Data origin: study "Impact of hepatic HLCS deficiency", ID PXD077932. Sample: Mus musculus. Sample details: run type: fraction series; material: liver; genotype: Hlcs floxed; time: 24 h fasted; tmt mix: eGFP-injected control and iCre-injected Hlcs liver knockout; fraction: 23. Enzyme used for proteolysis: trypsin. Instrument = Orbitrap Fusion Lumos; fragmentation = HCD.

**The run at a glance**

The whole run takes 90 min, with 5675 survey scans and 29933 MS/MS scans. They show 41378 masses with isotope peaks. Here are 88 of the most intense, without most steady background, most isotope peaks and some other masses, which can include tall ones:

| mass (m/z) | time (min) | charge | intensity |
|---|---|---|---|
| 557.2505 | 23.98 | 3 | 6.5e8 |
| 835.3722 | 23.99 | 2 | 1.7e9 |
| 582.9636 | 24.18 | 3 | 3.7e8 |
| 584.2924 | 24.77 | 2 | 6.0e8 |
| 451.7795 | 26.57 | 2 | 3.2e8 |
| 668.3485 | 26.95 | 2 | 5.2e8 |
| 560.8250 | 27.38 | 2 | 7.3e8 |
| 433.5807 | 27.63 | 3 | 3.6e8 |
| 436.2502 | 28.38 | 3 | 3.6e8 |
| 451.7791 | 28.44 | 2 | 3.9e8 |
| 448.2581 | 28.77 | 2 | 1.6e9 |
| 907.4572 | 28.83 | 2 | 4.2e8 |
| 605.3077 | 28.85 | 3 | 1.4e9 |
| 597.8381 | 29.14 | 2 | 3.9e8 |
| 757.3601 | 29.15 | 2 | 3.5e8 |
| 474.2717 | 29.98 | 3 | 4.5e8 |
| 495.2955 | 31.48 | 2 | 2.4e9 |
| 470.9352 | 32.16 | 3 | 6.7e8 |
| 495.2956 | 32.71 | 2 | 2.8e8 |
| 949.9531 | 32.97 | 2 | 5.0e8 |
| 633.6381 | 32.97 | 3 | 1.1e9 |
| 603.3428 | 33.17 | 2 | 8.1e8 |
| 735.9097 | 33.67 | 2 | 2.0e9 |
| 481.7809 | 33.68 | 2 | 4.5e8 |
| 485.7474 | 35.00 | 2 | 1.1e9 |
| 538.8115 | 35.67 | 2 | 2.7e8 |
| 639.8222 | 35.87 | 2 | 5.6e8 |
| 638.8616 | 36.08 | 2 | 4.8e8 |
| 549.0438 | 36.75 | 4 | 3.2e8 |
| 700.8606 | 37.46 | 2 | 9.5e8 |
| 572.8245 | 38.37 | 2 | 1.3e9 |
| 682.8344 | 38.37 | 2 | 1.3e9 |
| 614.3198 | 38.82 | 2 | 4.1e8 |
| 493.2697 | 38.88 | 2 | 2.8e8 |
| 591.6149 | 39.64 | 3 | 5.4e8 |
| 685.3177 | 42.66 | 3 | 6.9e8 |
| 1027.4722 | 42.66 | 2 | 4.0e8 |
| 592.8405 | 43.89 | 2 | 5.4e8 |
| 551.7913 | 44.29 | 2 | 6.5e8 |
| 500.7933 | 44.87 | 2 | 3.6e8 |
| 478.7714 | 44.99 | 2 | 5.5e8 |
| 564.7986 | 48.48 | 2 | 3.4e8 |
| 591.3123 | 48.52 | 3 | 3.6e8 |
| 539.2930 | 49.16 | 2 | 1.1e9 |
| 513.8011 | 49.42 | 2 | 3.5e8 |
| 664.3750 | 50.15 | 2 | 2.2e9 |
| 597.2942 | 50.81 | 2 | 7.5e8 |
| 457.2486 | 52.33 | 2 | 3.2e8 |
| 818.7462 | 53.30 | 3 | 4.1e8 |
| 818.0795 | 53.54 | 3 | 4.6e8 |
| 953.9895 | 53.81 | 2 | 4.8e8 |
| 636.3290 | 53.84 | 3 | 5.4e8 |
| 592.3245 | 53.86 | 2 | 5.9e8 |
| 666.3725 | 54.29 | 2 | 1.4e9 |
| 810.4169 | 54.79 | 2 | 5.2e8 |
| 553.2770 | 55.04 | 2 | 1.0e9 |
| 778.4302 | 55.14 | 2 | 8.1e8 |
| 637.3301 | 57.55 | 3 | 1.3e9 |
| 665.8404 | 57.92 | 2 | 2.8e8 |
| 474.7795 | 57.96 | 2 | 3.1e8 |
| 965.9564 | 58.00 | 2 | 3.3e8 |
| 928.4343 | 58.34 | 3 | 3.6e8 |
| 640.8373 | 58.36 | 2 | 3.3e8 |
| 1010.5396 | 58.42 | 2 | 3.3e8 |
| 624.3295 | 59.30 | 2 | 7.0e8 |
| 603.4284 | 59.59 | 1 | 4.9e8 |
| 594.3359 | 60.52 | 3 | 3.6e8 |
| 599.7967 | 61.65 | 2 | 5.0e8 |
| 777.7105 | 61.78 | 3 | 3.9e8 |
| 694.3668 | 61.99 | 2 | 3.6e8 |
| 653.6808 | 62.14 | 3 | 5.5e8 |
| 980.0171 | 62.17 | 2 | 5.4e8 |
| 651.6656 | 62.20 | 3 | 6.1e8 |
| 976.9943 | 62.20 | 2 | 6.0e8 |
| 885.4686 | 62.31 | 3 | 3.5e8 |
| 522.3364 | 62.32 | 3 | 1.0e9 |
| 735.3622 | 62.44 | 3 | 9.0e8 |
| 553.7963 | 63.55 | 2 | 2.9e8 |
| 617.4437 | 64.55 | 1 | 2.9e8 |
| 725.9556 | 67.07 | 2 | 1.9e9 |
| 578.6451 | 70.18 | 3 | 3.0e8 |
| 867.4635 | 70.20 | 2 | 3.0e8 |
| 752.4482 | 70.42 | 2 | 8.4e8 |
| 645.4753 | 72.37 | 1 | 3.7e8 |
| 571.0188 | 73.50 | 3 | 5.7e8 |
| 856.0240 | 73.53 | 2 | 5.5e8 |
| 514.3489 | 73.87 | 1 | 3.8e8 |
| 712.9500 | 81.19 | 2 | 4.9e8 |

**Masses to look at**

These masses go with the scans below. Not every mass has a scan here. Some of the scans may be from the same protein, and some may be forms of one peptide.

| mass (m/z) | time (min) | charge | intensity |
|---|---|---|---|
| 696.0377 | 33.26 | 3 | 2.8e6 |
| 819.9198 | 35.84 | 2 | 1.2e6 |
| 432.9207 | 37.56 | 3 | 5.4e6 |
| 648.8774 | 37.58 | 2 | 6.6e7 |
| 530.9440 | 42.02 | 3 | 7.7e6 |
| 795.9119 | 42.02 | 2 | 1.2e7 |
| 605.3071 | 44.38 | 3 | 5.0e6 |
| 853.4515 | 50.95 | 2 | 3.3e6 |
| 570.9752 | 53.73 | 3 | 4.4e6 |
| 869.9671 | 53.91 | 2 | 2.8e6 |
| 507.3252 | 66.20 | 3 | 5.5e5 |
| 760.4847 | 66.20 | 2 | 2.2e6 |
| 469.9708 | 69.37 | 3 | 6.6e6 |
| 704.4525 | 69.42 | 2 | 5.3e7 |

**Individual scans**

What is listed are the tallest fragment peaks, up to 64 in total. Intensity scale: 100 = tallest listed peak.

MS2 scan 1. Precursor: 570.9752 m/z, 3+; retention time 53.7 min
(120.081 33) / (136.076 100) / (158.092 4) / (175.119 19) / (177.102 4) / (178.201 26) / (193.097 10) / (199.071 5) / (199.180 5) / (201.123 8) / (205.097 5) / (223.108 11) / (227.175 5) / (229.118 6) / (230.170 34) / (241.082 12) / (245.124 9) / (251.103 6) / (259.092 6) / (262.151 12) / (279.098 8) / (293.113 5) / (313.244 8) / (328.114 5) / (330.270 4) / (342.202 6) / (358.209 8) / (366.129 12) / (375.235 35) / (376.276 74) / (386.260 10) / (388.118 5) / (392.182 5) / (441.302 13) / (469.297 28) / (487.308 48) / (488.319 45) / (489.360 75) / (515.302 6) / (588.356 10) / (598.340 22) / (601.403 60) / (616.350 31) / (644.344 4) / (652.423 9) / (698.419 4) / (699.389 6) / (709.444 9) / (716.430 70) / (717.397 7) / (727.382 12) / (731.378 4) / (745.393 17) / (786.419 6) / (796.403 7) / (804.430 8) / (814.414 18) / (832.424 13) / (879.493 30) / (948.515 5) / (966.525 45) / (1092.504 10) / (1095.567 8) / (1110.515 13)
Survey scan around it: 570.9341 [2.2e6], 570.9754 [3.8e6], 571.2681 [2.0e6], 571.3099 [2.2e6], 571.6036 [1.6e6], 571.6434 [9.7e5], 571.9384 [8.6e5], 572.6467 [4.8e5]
Assigned peaks: y1 +R at 175.119; y2 +S at 262.151; y3 +L at 375.235; y4 +I at 488.319; y5 +L at 601.403; y6 +D at 716.430; y7 +Y at 879.493; y8 +S at 966.525; y9 +E at 1095.567; b2 +EK(tmt) at 487.308; b3 +E at 616.350; b4 +E at 745.393; b5 +S at 832.424; b7 +YD at 1110.515; y1-NH3 at 158.092; y2-NH3 at 245.124; y3-NH3 at 358.209; y6-H2O at 698.419; y8-H2O at 948.515; b2-H2O at 469.297; b3-H2O at 598.340; b4-H2O at 727.382; b5-H2O at 814.414; b7-H2O at 1092.504; a3 at 588.356; a4 at 717.397; a5 at 804.430; internal-LI-CO at 199.180; internal-LS at 201.123; internal-SY-CO at 223.108; internal-LI at 227.175; internal-DL at 229.118; internal-EE-H2O at 241.082; internal-SY at 251.103; internal-EE at 259.092; internal-YD at 279.098; internal-DLI at 342.202; internal-SYD at 366.129; internal-YDL at 392.182; imm. Y at 136.076; cleaved tag at 230.170
Interpretation: EK(tmt)EESYDLILSR (99%)

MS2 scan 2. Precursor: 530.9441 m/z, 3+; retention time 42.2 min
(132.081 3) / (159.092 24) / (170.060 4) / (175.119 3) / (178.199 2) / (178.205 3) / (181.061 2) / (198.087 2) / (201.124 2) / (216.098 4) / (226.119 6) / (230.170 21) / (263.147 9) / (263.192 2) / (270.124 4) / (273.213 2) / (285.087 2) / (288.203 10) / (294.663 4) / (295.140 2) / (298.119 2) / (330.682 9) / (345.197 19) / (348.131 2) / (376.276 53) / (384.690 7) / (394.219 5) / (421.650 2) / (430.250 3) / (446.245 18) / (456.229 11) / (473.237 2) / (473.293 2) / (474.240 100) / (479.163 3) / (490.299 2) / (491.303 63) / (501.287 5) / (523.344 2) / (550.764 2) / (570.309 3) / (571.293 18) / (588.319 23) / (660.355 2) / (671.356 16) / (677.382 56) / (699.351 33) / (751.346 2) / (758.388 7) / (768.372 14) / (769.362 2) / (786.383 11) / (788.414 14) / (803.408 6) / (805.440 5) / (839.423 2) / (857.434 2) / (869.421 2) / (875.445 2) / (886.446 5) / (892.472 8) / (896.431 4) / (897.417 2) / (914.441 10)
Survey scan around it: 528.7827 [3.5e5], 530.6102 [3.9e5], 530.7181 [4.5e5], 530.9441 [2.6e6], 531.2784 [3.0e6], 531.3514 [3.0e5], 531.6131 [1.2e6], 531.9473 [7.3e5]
Assigned peaks: y1 +K(tmt) at 376.276; y2 +D at 491.303; y3 +W at 677.382; y4 +Q at 805.440; y5 +S at 892.472; b1 +(tmt)-D at 345.197; b2 +E at 474.240; b3 +P at 571.293; b4 +Q at 699.351; b5 +S at 786.383; b6 +Q at 914.441; y2-H2O at 473.293; y3-NH3 at 660.355; y3-NH3++ at 330.682; y4-NH3 at 788.414; y4-H2O++ at 394.219; y5-NH3 at 875.445; b2-H2O at 456.229; b5-H2O at 768.372; b5-NH3 at 769.362; b6-H2O at 896.431; b6-NH3 at 897.417; a2 at 446.245; a4 at 671.356; a5 at 758.388; a6 at 886.446; internal-QS-H2O at 198.087; internal-QS at 216.098; internal-PQ at 226.119; imm. W at 159.092; cleaved tag at 230.170
Interpretation: (tmt)-DEPQSQWDK(tmt) (99%)

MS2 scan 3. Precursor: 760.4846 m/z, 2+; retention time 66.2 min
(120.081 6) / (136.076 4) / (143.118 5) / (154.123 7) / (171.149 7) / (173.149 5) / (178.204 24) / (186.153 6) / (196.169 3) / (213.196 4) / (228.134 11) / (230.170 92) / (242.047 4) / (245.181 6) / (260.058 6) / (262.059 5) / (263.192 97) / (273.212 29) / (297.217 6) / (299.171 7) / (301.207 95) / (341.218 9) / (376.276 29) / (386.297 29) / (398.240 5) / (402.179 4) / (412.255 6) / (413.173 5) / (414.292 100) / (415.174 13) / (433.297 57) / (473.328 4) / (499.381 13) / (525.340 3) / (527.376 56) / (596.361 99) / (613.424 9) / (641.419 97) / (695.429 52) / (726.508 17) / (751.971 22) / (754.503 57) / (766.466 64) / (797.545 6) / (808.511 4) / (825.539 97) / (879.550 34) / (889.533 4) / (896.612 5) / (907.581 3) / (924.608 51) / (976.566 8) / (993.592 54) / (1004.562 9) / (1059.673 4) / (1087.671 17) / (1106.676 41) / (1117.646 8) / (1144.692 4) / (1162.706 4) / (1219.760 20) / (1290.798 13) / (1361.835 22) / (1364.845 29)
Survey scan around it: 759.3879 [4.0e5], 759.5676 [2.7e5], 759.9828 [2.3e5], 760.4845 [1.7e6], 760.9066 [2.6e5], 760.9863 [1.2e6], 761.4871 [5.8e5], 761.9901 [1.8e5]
Assigned peaks: y1 +K(tmt) at 376.276; y2 +G at 433.297; y3 +Y at 596.361; y4 +V at 695.429; y5 +A at 766.466; y6 +L at 879.550; y7 +N at 993.592; y8 +I at 1106.676; y9 +I at 1219.760; b1 +(tmt)-A at 301.207; b2 +I at 414.292; b3 +I at 527.376; b4 +N at 641.419; b5 +L at 754.503; b6 +A at 825.539; b7 +V at 924.608; b8 +Y at 1087.671; b9 +G at 1144.692; y7-NH3 at 976.566; b6-NH3 at 808.511; b7-NH3 at 907.581; a1 at 273.212; a2 at 386.297; a3 at 499.381; a4 at 613.424; a5 at 726.508; a6 at 797.545; a7 at 896.612; a8 at 1059.673; p-NH3++ at 751.971; internal-IN at 228.134; internal-NLA at 299.171; internal-IIN at 341.218; internal-NLAV at 398.240; internal-INLA at 412.255; imm. Y at 136.076; cleaved tag at 230.170
Interpretation: (tmt)-AIINLAVYGK(tmt) (99%)

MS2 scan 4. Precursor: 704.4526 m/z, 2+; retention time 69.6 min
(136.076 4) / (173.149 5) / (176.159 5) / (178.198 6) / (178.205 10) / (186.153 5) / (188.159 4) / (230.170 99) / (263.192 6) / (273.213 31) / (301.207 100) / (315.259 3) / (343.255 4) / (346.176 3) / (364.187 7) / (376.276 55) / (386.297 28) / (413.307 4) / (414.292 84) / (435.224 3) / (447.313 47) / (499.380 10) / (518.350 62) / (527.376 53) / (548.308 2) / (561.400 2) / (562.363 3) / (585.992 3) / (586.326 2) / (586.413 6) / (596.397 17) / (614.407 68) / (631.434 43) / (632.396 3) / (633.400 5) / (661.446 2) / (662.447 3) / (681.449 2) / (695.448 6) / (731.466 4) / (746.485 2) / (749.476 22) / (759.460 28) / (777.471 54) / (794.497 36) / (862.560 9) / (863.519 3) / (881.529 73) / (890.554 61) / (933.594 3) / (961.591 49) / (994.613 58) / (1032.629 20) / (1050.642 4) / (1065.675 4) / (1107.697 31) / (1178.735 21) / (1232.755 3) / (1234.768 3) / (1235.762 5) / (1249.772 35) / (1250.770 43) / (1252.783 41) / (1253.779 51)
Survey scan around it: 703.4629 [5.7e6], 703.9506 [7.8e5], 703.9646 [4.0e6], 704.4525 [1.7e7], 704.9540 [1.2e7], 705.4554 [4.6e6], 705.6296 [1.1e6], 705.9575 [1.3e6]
Assigned peaks: y1 +K(tmt) at 376.276; y2 +A at 447.313; y3 +A at 518.350; y4 +L at 631.434; y5 +Y at 794.497; y6 +S at 881.529; y7 +L at 994.613; y8 +I at 1107.697; b1 +(tmt)-A at 301.207; b2 +I at 414.292; b3 +L at 527.376; b4 +S at 614.407; b5 +Y at 777.471; b6 +L at 890.554; b7 +A at 961.591; b8 +A at 1032.629; y6-H2O at 863.519; b4-H2O at 596.397; b5-H2O at 759.460; a1 at 273.213; a2 at 386.297; a3 at 499.380; a4 at 586.413; a5 at 749.476; a6 at 862.560; a7 at 933.594; p-H2O++ at 695.448; internal-LSY-H2O at 346.176; internal-LSY at 364.187; internal-SYLA at 435.224; imm. Y at 136.076; cleaved tag at 230.170
Interpretation: (tmt)-AILSYLAAK(tmt) (99%)

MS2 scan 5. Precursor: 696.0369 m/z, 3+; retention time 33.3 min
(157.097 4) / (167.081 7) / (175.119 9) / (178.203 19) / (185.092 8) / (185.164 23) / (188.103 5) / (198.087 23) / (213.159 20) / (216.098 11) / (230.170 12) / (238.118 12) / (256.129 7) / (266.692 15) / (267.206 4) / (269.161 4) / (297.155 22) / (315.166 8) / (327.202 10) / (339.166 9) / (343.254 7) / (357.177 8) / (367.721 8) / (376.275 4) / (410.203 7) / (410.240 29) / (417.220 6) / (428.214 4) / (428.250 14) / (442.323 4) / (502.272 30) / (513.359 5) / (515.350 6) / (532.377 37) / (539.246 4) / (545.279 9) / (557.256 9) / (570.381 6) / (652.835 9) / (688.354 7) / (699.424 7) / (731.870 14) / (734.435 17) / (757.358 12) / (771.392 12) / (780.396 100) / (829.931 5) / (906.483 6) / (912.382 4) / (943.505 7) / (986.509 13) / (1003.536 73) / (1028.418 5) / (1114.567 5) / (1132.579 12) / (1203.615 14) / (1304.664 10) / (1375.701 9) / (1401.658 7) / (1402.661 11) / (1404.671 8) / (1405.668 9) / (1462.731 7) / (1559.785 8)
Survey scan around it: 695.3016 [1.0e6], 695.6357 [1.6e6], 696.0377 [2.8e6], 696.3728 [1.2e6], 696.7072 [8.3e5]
Assigned peaks: y1 +R at 175.119; y2 +K(tmt) at 532.377; y2++ at 266.692; y4 +SD at 734.435; y4++ at 367.721; y6 +GD at 906.483; y7 +P at 1003.536; y7++ at 502.272; y8 +E at 1132.579; y9 +A at 1203.615; y10 +T at 1304.664; y10++ at 652.835; y11 +A at 1375.701; y11++ at 688.354; y12 +S at 1462.731; y12++ at 731.870; y13 +P at 1559.785; y13++ at 780.396; y14++ +V at 829.931; b2 +LV at 213.159; b3 +N at 327.202; b4 +T at 428.250; y2-NH3 at 515.350; y7-NH3 at 986.509; y8-H2O at 1114.567; y13-H2O++ at 771.392; b4-H2O at 410.240; a2 at 185.164; internal-PS-CO at 157.097; internal-PS-H2O at 167.081; internal-PS at 185.092; internal-NT-CO at 188.103; internal-NT-H2O at 198.087; internal-NT at 216.098; internal-PSA-H2O at 238.118; internal-PSA at 256.129; internal-VNT-H2O at 297.155; internal-VNT at 315.166; internal-PSAT at 357.177; internal-PSATA at 428.214; internal-PSATAE at 557.256; cleaved tag at 230.170
Interpretation: LVNTVPSATAEPGDSDK(tmt)R (99%)

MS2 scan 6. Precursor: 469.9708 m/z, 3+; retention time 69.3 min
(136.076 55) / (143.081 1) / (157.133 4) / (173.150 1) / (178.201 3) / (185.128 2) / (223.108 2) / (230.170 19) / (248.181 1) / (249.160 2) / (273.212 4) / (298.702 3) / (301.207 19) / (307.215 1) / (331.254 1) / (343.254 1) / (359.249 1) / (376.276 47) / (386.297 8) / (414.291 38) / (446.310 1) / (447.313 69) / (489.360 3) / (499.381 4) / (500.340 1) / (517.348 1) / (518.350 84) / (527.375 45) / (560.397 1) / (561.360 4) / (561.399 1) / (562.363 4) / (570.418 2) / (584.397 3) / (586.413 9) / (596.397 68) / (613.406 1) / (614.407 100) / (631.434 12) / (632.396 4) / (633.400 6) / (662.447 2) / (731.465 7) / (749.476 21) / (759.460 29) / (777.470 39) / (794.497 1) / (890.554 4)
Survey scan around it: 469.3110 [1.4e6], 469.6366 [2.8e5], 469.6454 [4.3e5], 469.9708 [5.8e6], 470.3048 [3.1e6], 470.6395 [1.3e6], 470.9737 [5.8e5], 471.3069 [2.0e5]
The same neutral mass as scan 4, at another charge and at about the same time. Recurring here: scan 4's b4, b5, b6, y1, y2, y3, y4 and y5.
Assigned peaks: y1 +K(tmt) at 376.276; y2 +A at 447.313; y3 +A at 518.350; y4 +L at 631.434; y5 +Y at 794.497; b1 +(tmt)-A at 301.207; b2 +I at 414.291; b3 +L at 527.375; b4 +S at 614.407; b5 +Y at 777.470; b6 +L at 890.554; y1-NH3 at 359.249; y3-H2O at 500.340; b4-H2O at 596.397; b5-H2O at 759.460; a1 at 273.212; a2 at 386.297; a3 at 499.381; a4 at 586.413; a5 at 749.476; internal-AA at 143.081; internal-LA-CO at 157.133; internal-LA at 185.128; imm. Y at 136.076; cleaved tag at 230.170
Interpretation: (tmt)-AILSYLAAK(tmt) (99%)

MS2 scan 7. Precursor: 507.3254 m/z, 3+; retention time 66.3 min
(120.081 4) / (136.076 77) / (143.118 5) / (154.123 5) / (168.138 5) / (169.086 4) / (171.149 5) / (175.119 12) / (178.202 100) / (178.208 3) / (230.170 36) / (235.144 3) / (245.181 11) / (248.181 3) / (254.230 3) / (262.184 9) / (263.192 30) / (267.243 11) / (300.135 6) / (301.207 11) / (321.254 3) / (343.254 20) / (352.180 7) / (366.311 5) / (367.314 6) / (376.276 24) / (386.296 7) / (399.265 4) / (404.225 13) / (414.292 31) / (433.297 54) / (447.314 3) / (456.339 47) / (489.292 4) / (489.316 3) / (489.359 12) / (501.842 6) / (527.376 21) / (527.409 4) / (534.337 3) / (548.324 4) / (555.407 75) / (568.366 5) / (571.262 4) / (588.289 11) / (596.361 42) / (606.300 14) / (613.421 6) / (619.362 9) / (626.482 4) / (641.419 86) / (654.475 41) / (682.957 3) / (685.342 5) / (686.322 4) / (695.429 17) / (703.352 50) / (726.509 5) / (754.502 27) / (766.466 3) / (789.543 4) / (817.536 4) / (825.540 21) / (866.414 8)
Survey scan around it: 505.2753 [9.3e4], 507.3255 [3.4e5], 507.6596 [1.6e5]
The same neutral mass as scan 3, at another charge and at about the same time. The peaks in common include scan 3's b4, b5, b6, y1, y2, y3, y4 and y5.
Assigned peaks: y1 +K(tmt) at 376.276; y2 +G at 433.297; y3 +Y at 596.361; y4 +V at 695.429; y5 +A at 766.466; b1 +(tmt)-A at 301.207; b2 +I at 414.292; b3 +I at 527.376; b4 +N at 641.419; b5 +L at 754.502; b6 +A at 825.540; a2 at 386.296; a4 at 613.421; a5 at 726.509; imm. Y at 136.076; cleaved tag at 230.170
Interpretation: (tmt)-AIINLAVYGK(tmt) (99%)

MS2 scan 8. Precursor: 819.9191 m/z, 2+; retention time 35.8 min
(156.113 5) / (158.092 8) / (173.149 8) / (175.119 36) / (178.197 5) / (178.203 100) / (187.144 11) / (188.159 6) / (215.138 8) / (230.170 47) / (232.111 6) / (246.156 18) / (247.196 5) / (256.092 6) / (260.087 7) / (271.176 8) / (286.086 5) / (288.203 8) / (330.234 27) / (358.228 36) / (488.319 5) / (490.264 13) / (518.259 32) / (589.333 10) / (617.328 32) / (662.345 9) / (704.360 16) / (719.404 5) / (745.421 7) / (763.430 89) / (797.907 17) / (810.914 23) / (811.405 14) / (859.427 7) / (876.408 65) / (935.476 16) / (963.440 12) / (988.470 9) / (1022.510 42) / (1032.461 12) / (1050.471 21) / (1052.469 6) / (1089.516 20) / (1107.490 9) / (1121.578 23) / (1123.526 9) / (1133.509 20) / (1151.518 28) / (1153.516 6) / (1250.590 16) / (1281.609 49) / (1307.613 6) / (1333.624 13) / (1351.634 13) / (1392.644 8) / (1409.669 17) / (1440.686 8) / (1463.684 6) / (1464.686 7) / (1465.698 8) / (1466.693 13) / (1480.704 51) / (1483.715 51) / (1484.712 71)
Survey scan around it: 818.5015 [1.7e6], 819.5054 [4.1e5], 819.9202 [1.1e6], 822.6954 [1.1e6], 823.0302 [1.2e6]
Assigned peaks: y1 +R at 175.119; y2 +L at 288.203; y4 +VT at 488.319; y7 +SST at 763.430; y9 +GD at 935.476; y10 +S at 1022.510; y11 +V at 1121.578; y12 +C(cam) at 1281.609; b1 +(tmt)-Q at 358.228; b2 +C(cam) at 518.259; b3 +V at 617.328; b4 +S at 704.360; b6 +GD at 876.408; b7 +S at 963.440; b8 +S at 1050.471; b9 +T at 1151.518; b10 +V at 1250.590; b11 +T at 1351.634; y1-NH3 at 158.092; y2-NH3 at 271.176; y7-H2O at 745.421; b8-H2O at 1032.461; b9-H2O at 1133.509; b11-H2O at 1333.624; a1 at 330.234; a2 at 490.264; a3 at 589.333; a9 at 1123.526; p-H2O++ at 810.914; p-NH3++ at 811.405; internal-TL-CO at 187.144; internal-TL at 215.138; internal-SGD at 260.087; cleaved tag at 230.170
Interpretation: (tmt)-QC(cam)VSGDSSTVTLR (99%)

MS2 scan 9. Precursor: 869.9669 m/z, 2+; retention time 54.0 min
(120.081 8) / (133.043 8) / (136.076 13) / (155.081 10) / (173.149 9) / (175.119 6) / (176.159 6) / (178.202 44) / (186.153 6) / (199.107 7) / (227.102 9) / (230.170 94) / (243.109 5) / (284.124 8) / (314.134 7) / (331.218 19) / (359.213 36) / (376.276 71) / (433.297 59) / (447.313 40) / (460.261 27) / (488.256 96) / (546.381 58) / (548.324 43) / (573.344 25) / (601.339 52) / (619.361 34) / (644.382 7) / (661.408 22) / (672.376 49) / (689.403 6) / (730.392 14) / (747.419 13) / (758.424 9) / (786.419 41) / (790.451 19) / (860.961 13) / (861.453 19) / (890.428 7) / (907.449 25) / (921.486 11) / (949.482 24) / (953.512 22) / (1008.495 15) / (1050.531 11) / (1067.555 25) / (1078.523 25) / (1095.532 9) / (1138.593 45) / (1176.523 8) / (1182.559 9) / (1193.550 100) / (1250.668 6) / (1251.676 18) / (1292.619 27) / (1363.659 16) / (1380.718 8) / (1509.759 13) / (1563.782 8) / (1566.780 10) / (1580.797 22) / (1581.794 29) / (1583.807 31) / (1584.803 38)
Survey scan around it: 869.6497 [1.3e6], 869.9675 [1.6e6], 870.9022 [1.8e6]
Assigned peaks: y1 +K(tmt) at 376.276; y2 +A at 447.313; y3 +V at 546.381; y4 +D at 661.408; y5 +E at 790.451; y6 +Y at 953.512; y7 +N at 1067.555; y8 +A at 1138.593; y9 +I at 1251.676; y10 +E at 1380.718; b1 +(tmt)-E at 359.213; b2 +E at 488.256; b3 +I at 601.339; b4 +A at 672.376; b5 +N at 786.419; b6 +Y at 949.482; b7 +E at 1078.523; b8 +D at 1193.550; b9 +V at 1292.619; b10 +A at 1363.659; y4-NH3 at 644.382; y7-NH3 at 1050.531; b8-NH3 at 1176.523; a1 at 331.218; a2 at 460.261; a3 at 573.344; a5 at 758.424; a6 at 921.486; p-H2O++ at 860.961; p-NH3++ at 861.453; imm. Y at 136.076; cleaved tag at 230.170
Interpretation: (tmt)-EEIANYEDVAK(tmt) (99%)

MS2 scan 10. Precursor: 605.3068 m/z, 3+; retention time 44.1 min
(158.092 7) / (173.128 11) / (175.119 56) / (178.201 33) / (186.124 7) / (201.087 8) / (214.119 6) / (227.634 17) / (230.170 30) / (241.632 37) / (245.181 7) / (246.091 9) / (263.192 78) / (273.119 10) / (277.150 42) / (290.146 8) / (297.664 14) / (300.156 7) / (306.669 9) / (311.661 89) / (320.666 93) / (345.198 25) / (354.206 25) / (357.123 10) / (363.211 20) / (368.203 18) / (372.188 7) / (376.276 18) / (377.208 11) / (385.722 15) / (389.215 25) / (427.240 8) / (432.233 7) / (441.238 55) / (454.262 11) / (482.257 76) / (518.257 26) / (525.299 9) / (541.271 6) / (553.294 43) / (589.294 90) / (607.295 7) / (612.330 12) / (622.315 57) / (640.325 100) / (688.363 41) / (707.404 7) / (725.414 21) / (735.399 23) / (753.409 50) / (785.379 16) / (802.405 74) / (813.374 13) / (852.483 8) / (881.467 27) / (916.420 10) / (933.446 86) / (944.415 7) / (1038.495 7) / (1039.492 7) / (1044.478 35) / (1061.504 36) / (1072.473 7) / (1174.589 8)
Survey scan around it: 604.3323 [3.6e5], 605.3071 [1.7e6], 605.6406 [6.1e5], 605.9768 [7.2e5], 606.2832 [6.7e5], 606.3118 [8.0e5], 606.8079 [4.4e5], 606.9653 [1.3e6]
Assigned peaks: y1 +R at 175.119; y2 +D at 290.146; y3 +V at 389.215; y4 +E at 518.257; y5 +A at 589.294; y6 +V at 688.363; y7 +N at 802.405; y8 +M at 933.446; y9 +Q at 1061.504; y10 +I at 1174.589; b1 +(tmt)-D at 345.198; b2 +H at 482.257; b2++ at 241.632; b3 +A at 553.294; b3++ at 277.150; b4 +S at 640.325; b4++ at 320.666; b5 +I at 753.409; b5++ at 377.208; b6 +Q at 881.467; b6++ at 441.238; y1-NH3 at 158.092; y2-NH3 at 273.119; y3-NH3 at 372.188; y7-NH3 at 785.379; y8-NH3 at 916.420; y9-NH3 at 1044.478; b4-H2O at 622.315; b4-H2O++ at 311.661; b5-H2O at 735.399; b5-H2O++ at 368.203; b6-H2O++ at 432.233; a2 at 454.262; a3 at 525.299; a4 at 612.330; a5 at 725.414; internal-NV-CO at 186.124; internal-AE at 201.087; internal-NV at 214.119; internal-MN at 246.091; internal-VAE at 300.156; cleaved tag at 230.170
Interpretation: (tmt)-DHASIQMNVAEVDR (99%)

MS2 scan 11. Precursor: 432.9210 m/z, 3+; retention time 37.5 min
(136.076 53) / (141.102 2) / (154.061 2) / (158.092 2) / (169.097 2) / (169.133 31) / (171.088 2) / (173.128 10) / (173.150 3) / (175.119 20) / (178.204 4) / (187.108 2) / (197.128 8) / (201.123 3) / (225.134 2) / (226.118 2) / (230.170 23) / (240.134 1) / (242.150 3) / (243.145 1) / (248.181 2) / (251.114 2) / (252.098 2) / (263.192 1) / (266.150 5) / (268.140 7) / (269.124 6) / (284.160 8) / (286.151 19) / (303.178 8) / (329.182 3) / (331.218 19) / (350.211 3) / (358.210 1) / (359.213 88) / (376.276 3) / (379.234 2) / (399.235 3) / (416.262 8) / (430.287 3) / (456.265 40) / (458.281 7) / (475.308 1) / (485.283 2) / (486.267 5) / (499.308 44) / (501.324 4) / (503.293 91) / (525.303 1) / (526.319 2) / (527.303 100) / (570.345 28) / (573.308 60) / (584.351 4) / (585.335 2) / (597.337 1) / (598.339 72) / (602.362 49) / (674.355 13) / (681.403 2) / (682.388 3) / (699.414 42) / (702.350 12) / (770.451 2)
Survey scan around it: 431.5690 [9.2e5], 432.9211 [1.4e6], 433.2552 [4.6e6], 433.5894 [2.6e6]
Assigned peaks: y1 +R at 175.119; y2 +Q at 303.178; y3 +I at 416.262; y4 +S at 503.293; y5 +V at 602.362; y6 +P at 699.414; y6++ at 350.211; y7 +A at 770.451; b1 +(tmt)-E at 359.213; b2 +P at 456.265; b3 +A at 527.303; b4 +A at 598.339; y1-NH3 at 158.092; y2-NH3 at 286.151; y3-NH3 at 399.235; y4-H2O at 485.283; y4-NH3 at 486.267; y4-H2O++ at 243.145; y5-H2O at 584.351; y5-NH3 at 585.335; y6-H2O at 681.403; y6-NH3 at 682.388; a1 at 331.218; a3 at 499.308; a4 at 570.345; internal-PA-CO at 141.102; internal-PA at 169.097; internal-PV-CO at 169.133; internal-SI-CO at 173.128; internal-VS at 187.108; internal-PV at 197.128; internal-SI at 201.123; internal-PAA at 240.134; internal-IQ at 242.150; internal-PVS-H2O at 266.150; internal-PVS at 284.160; internal-SIQ at 329.182; internal-PVSIQ at 525.303; cleaved tag at 230.170
Interpretation: (tmt)-EPAAPVSIQR (99%)

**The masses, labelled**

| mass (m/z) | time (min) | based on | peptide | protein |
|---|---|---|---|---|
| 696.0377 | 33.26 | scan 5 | LVNTVPSATAEPGDSDK(tmt)R | Cars2 |
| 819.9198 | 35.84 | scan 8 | (tmt)-QC(cam)VSGDSSTVTLR | Cars2 |
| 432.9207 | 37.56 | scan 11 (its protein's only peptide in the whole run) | (tmt)-EPAAPVSIQR | Lasp1 (rests on one peptide) |
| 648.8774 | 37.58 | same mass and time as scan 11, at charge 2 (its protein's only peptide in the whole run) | (tmt)-EPAAPVSIQR | Lasp1 (rests on one peptide) |
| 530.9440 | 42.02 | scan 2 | (tmt)-DEPQSQWDK(tmt) | Apoa1 |
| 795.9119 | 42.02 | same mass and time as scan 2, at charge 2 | (tmt)-DEPQSQWDK(tmt) | Apoa1 |
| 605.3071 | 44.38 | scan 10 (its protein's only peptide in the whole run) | (tmt)-DHASIQMNVAEVDR | Rps21 (rests on one peptide) |
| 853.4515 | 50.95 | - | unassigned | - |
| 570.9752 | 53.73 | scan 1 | EK(tmt)EESYDLILSR | Gsta4 |
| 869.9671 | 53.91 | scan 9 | (tmt)-EEIANYEDVAK(tmt) | Cpq |
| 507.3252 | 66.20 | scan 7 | (tmt)-AIINLAVYGK(tmt) | Cpq |
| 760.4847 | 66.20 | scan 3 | (tmt)-AIINLAVYGK(tmt) | Cpq |
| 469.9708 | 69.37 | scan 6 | (tmt)-AILSYLAAK(tmt) | Gsta4 |
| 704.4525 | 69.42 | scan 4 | (tmt)-AILSYLAAK(tmt) | Gsta4 |

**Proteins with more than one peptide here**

- Scans 1, 4 and 6: 2 peptides of Glutathione S-transferase A4 (Gsta4, P24472). These scans cover residues 70-78 and 116-127 of its 222 residues.
- Scans 3, 7 and 9: 2 peptides of Carboxypeptidase Q (Cpq, Q9WVJ3). These scans cover residues 36-56 of its 470 residues.
- Scans 5 and 8: 2 peptides of Probable cysteine--tRNA ligase, mitochondrial (Cars2, Q8BYM8). These scans cover residues 192-209 and 457-469 of its 551 residues.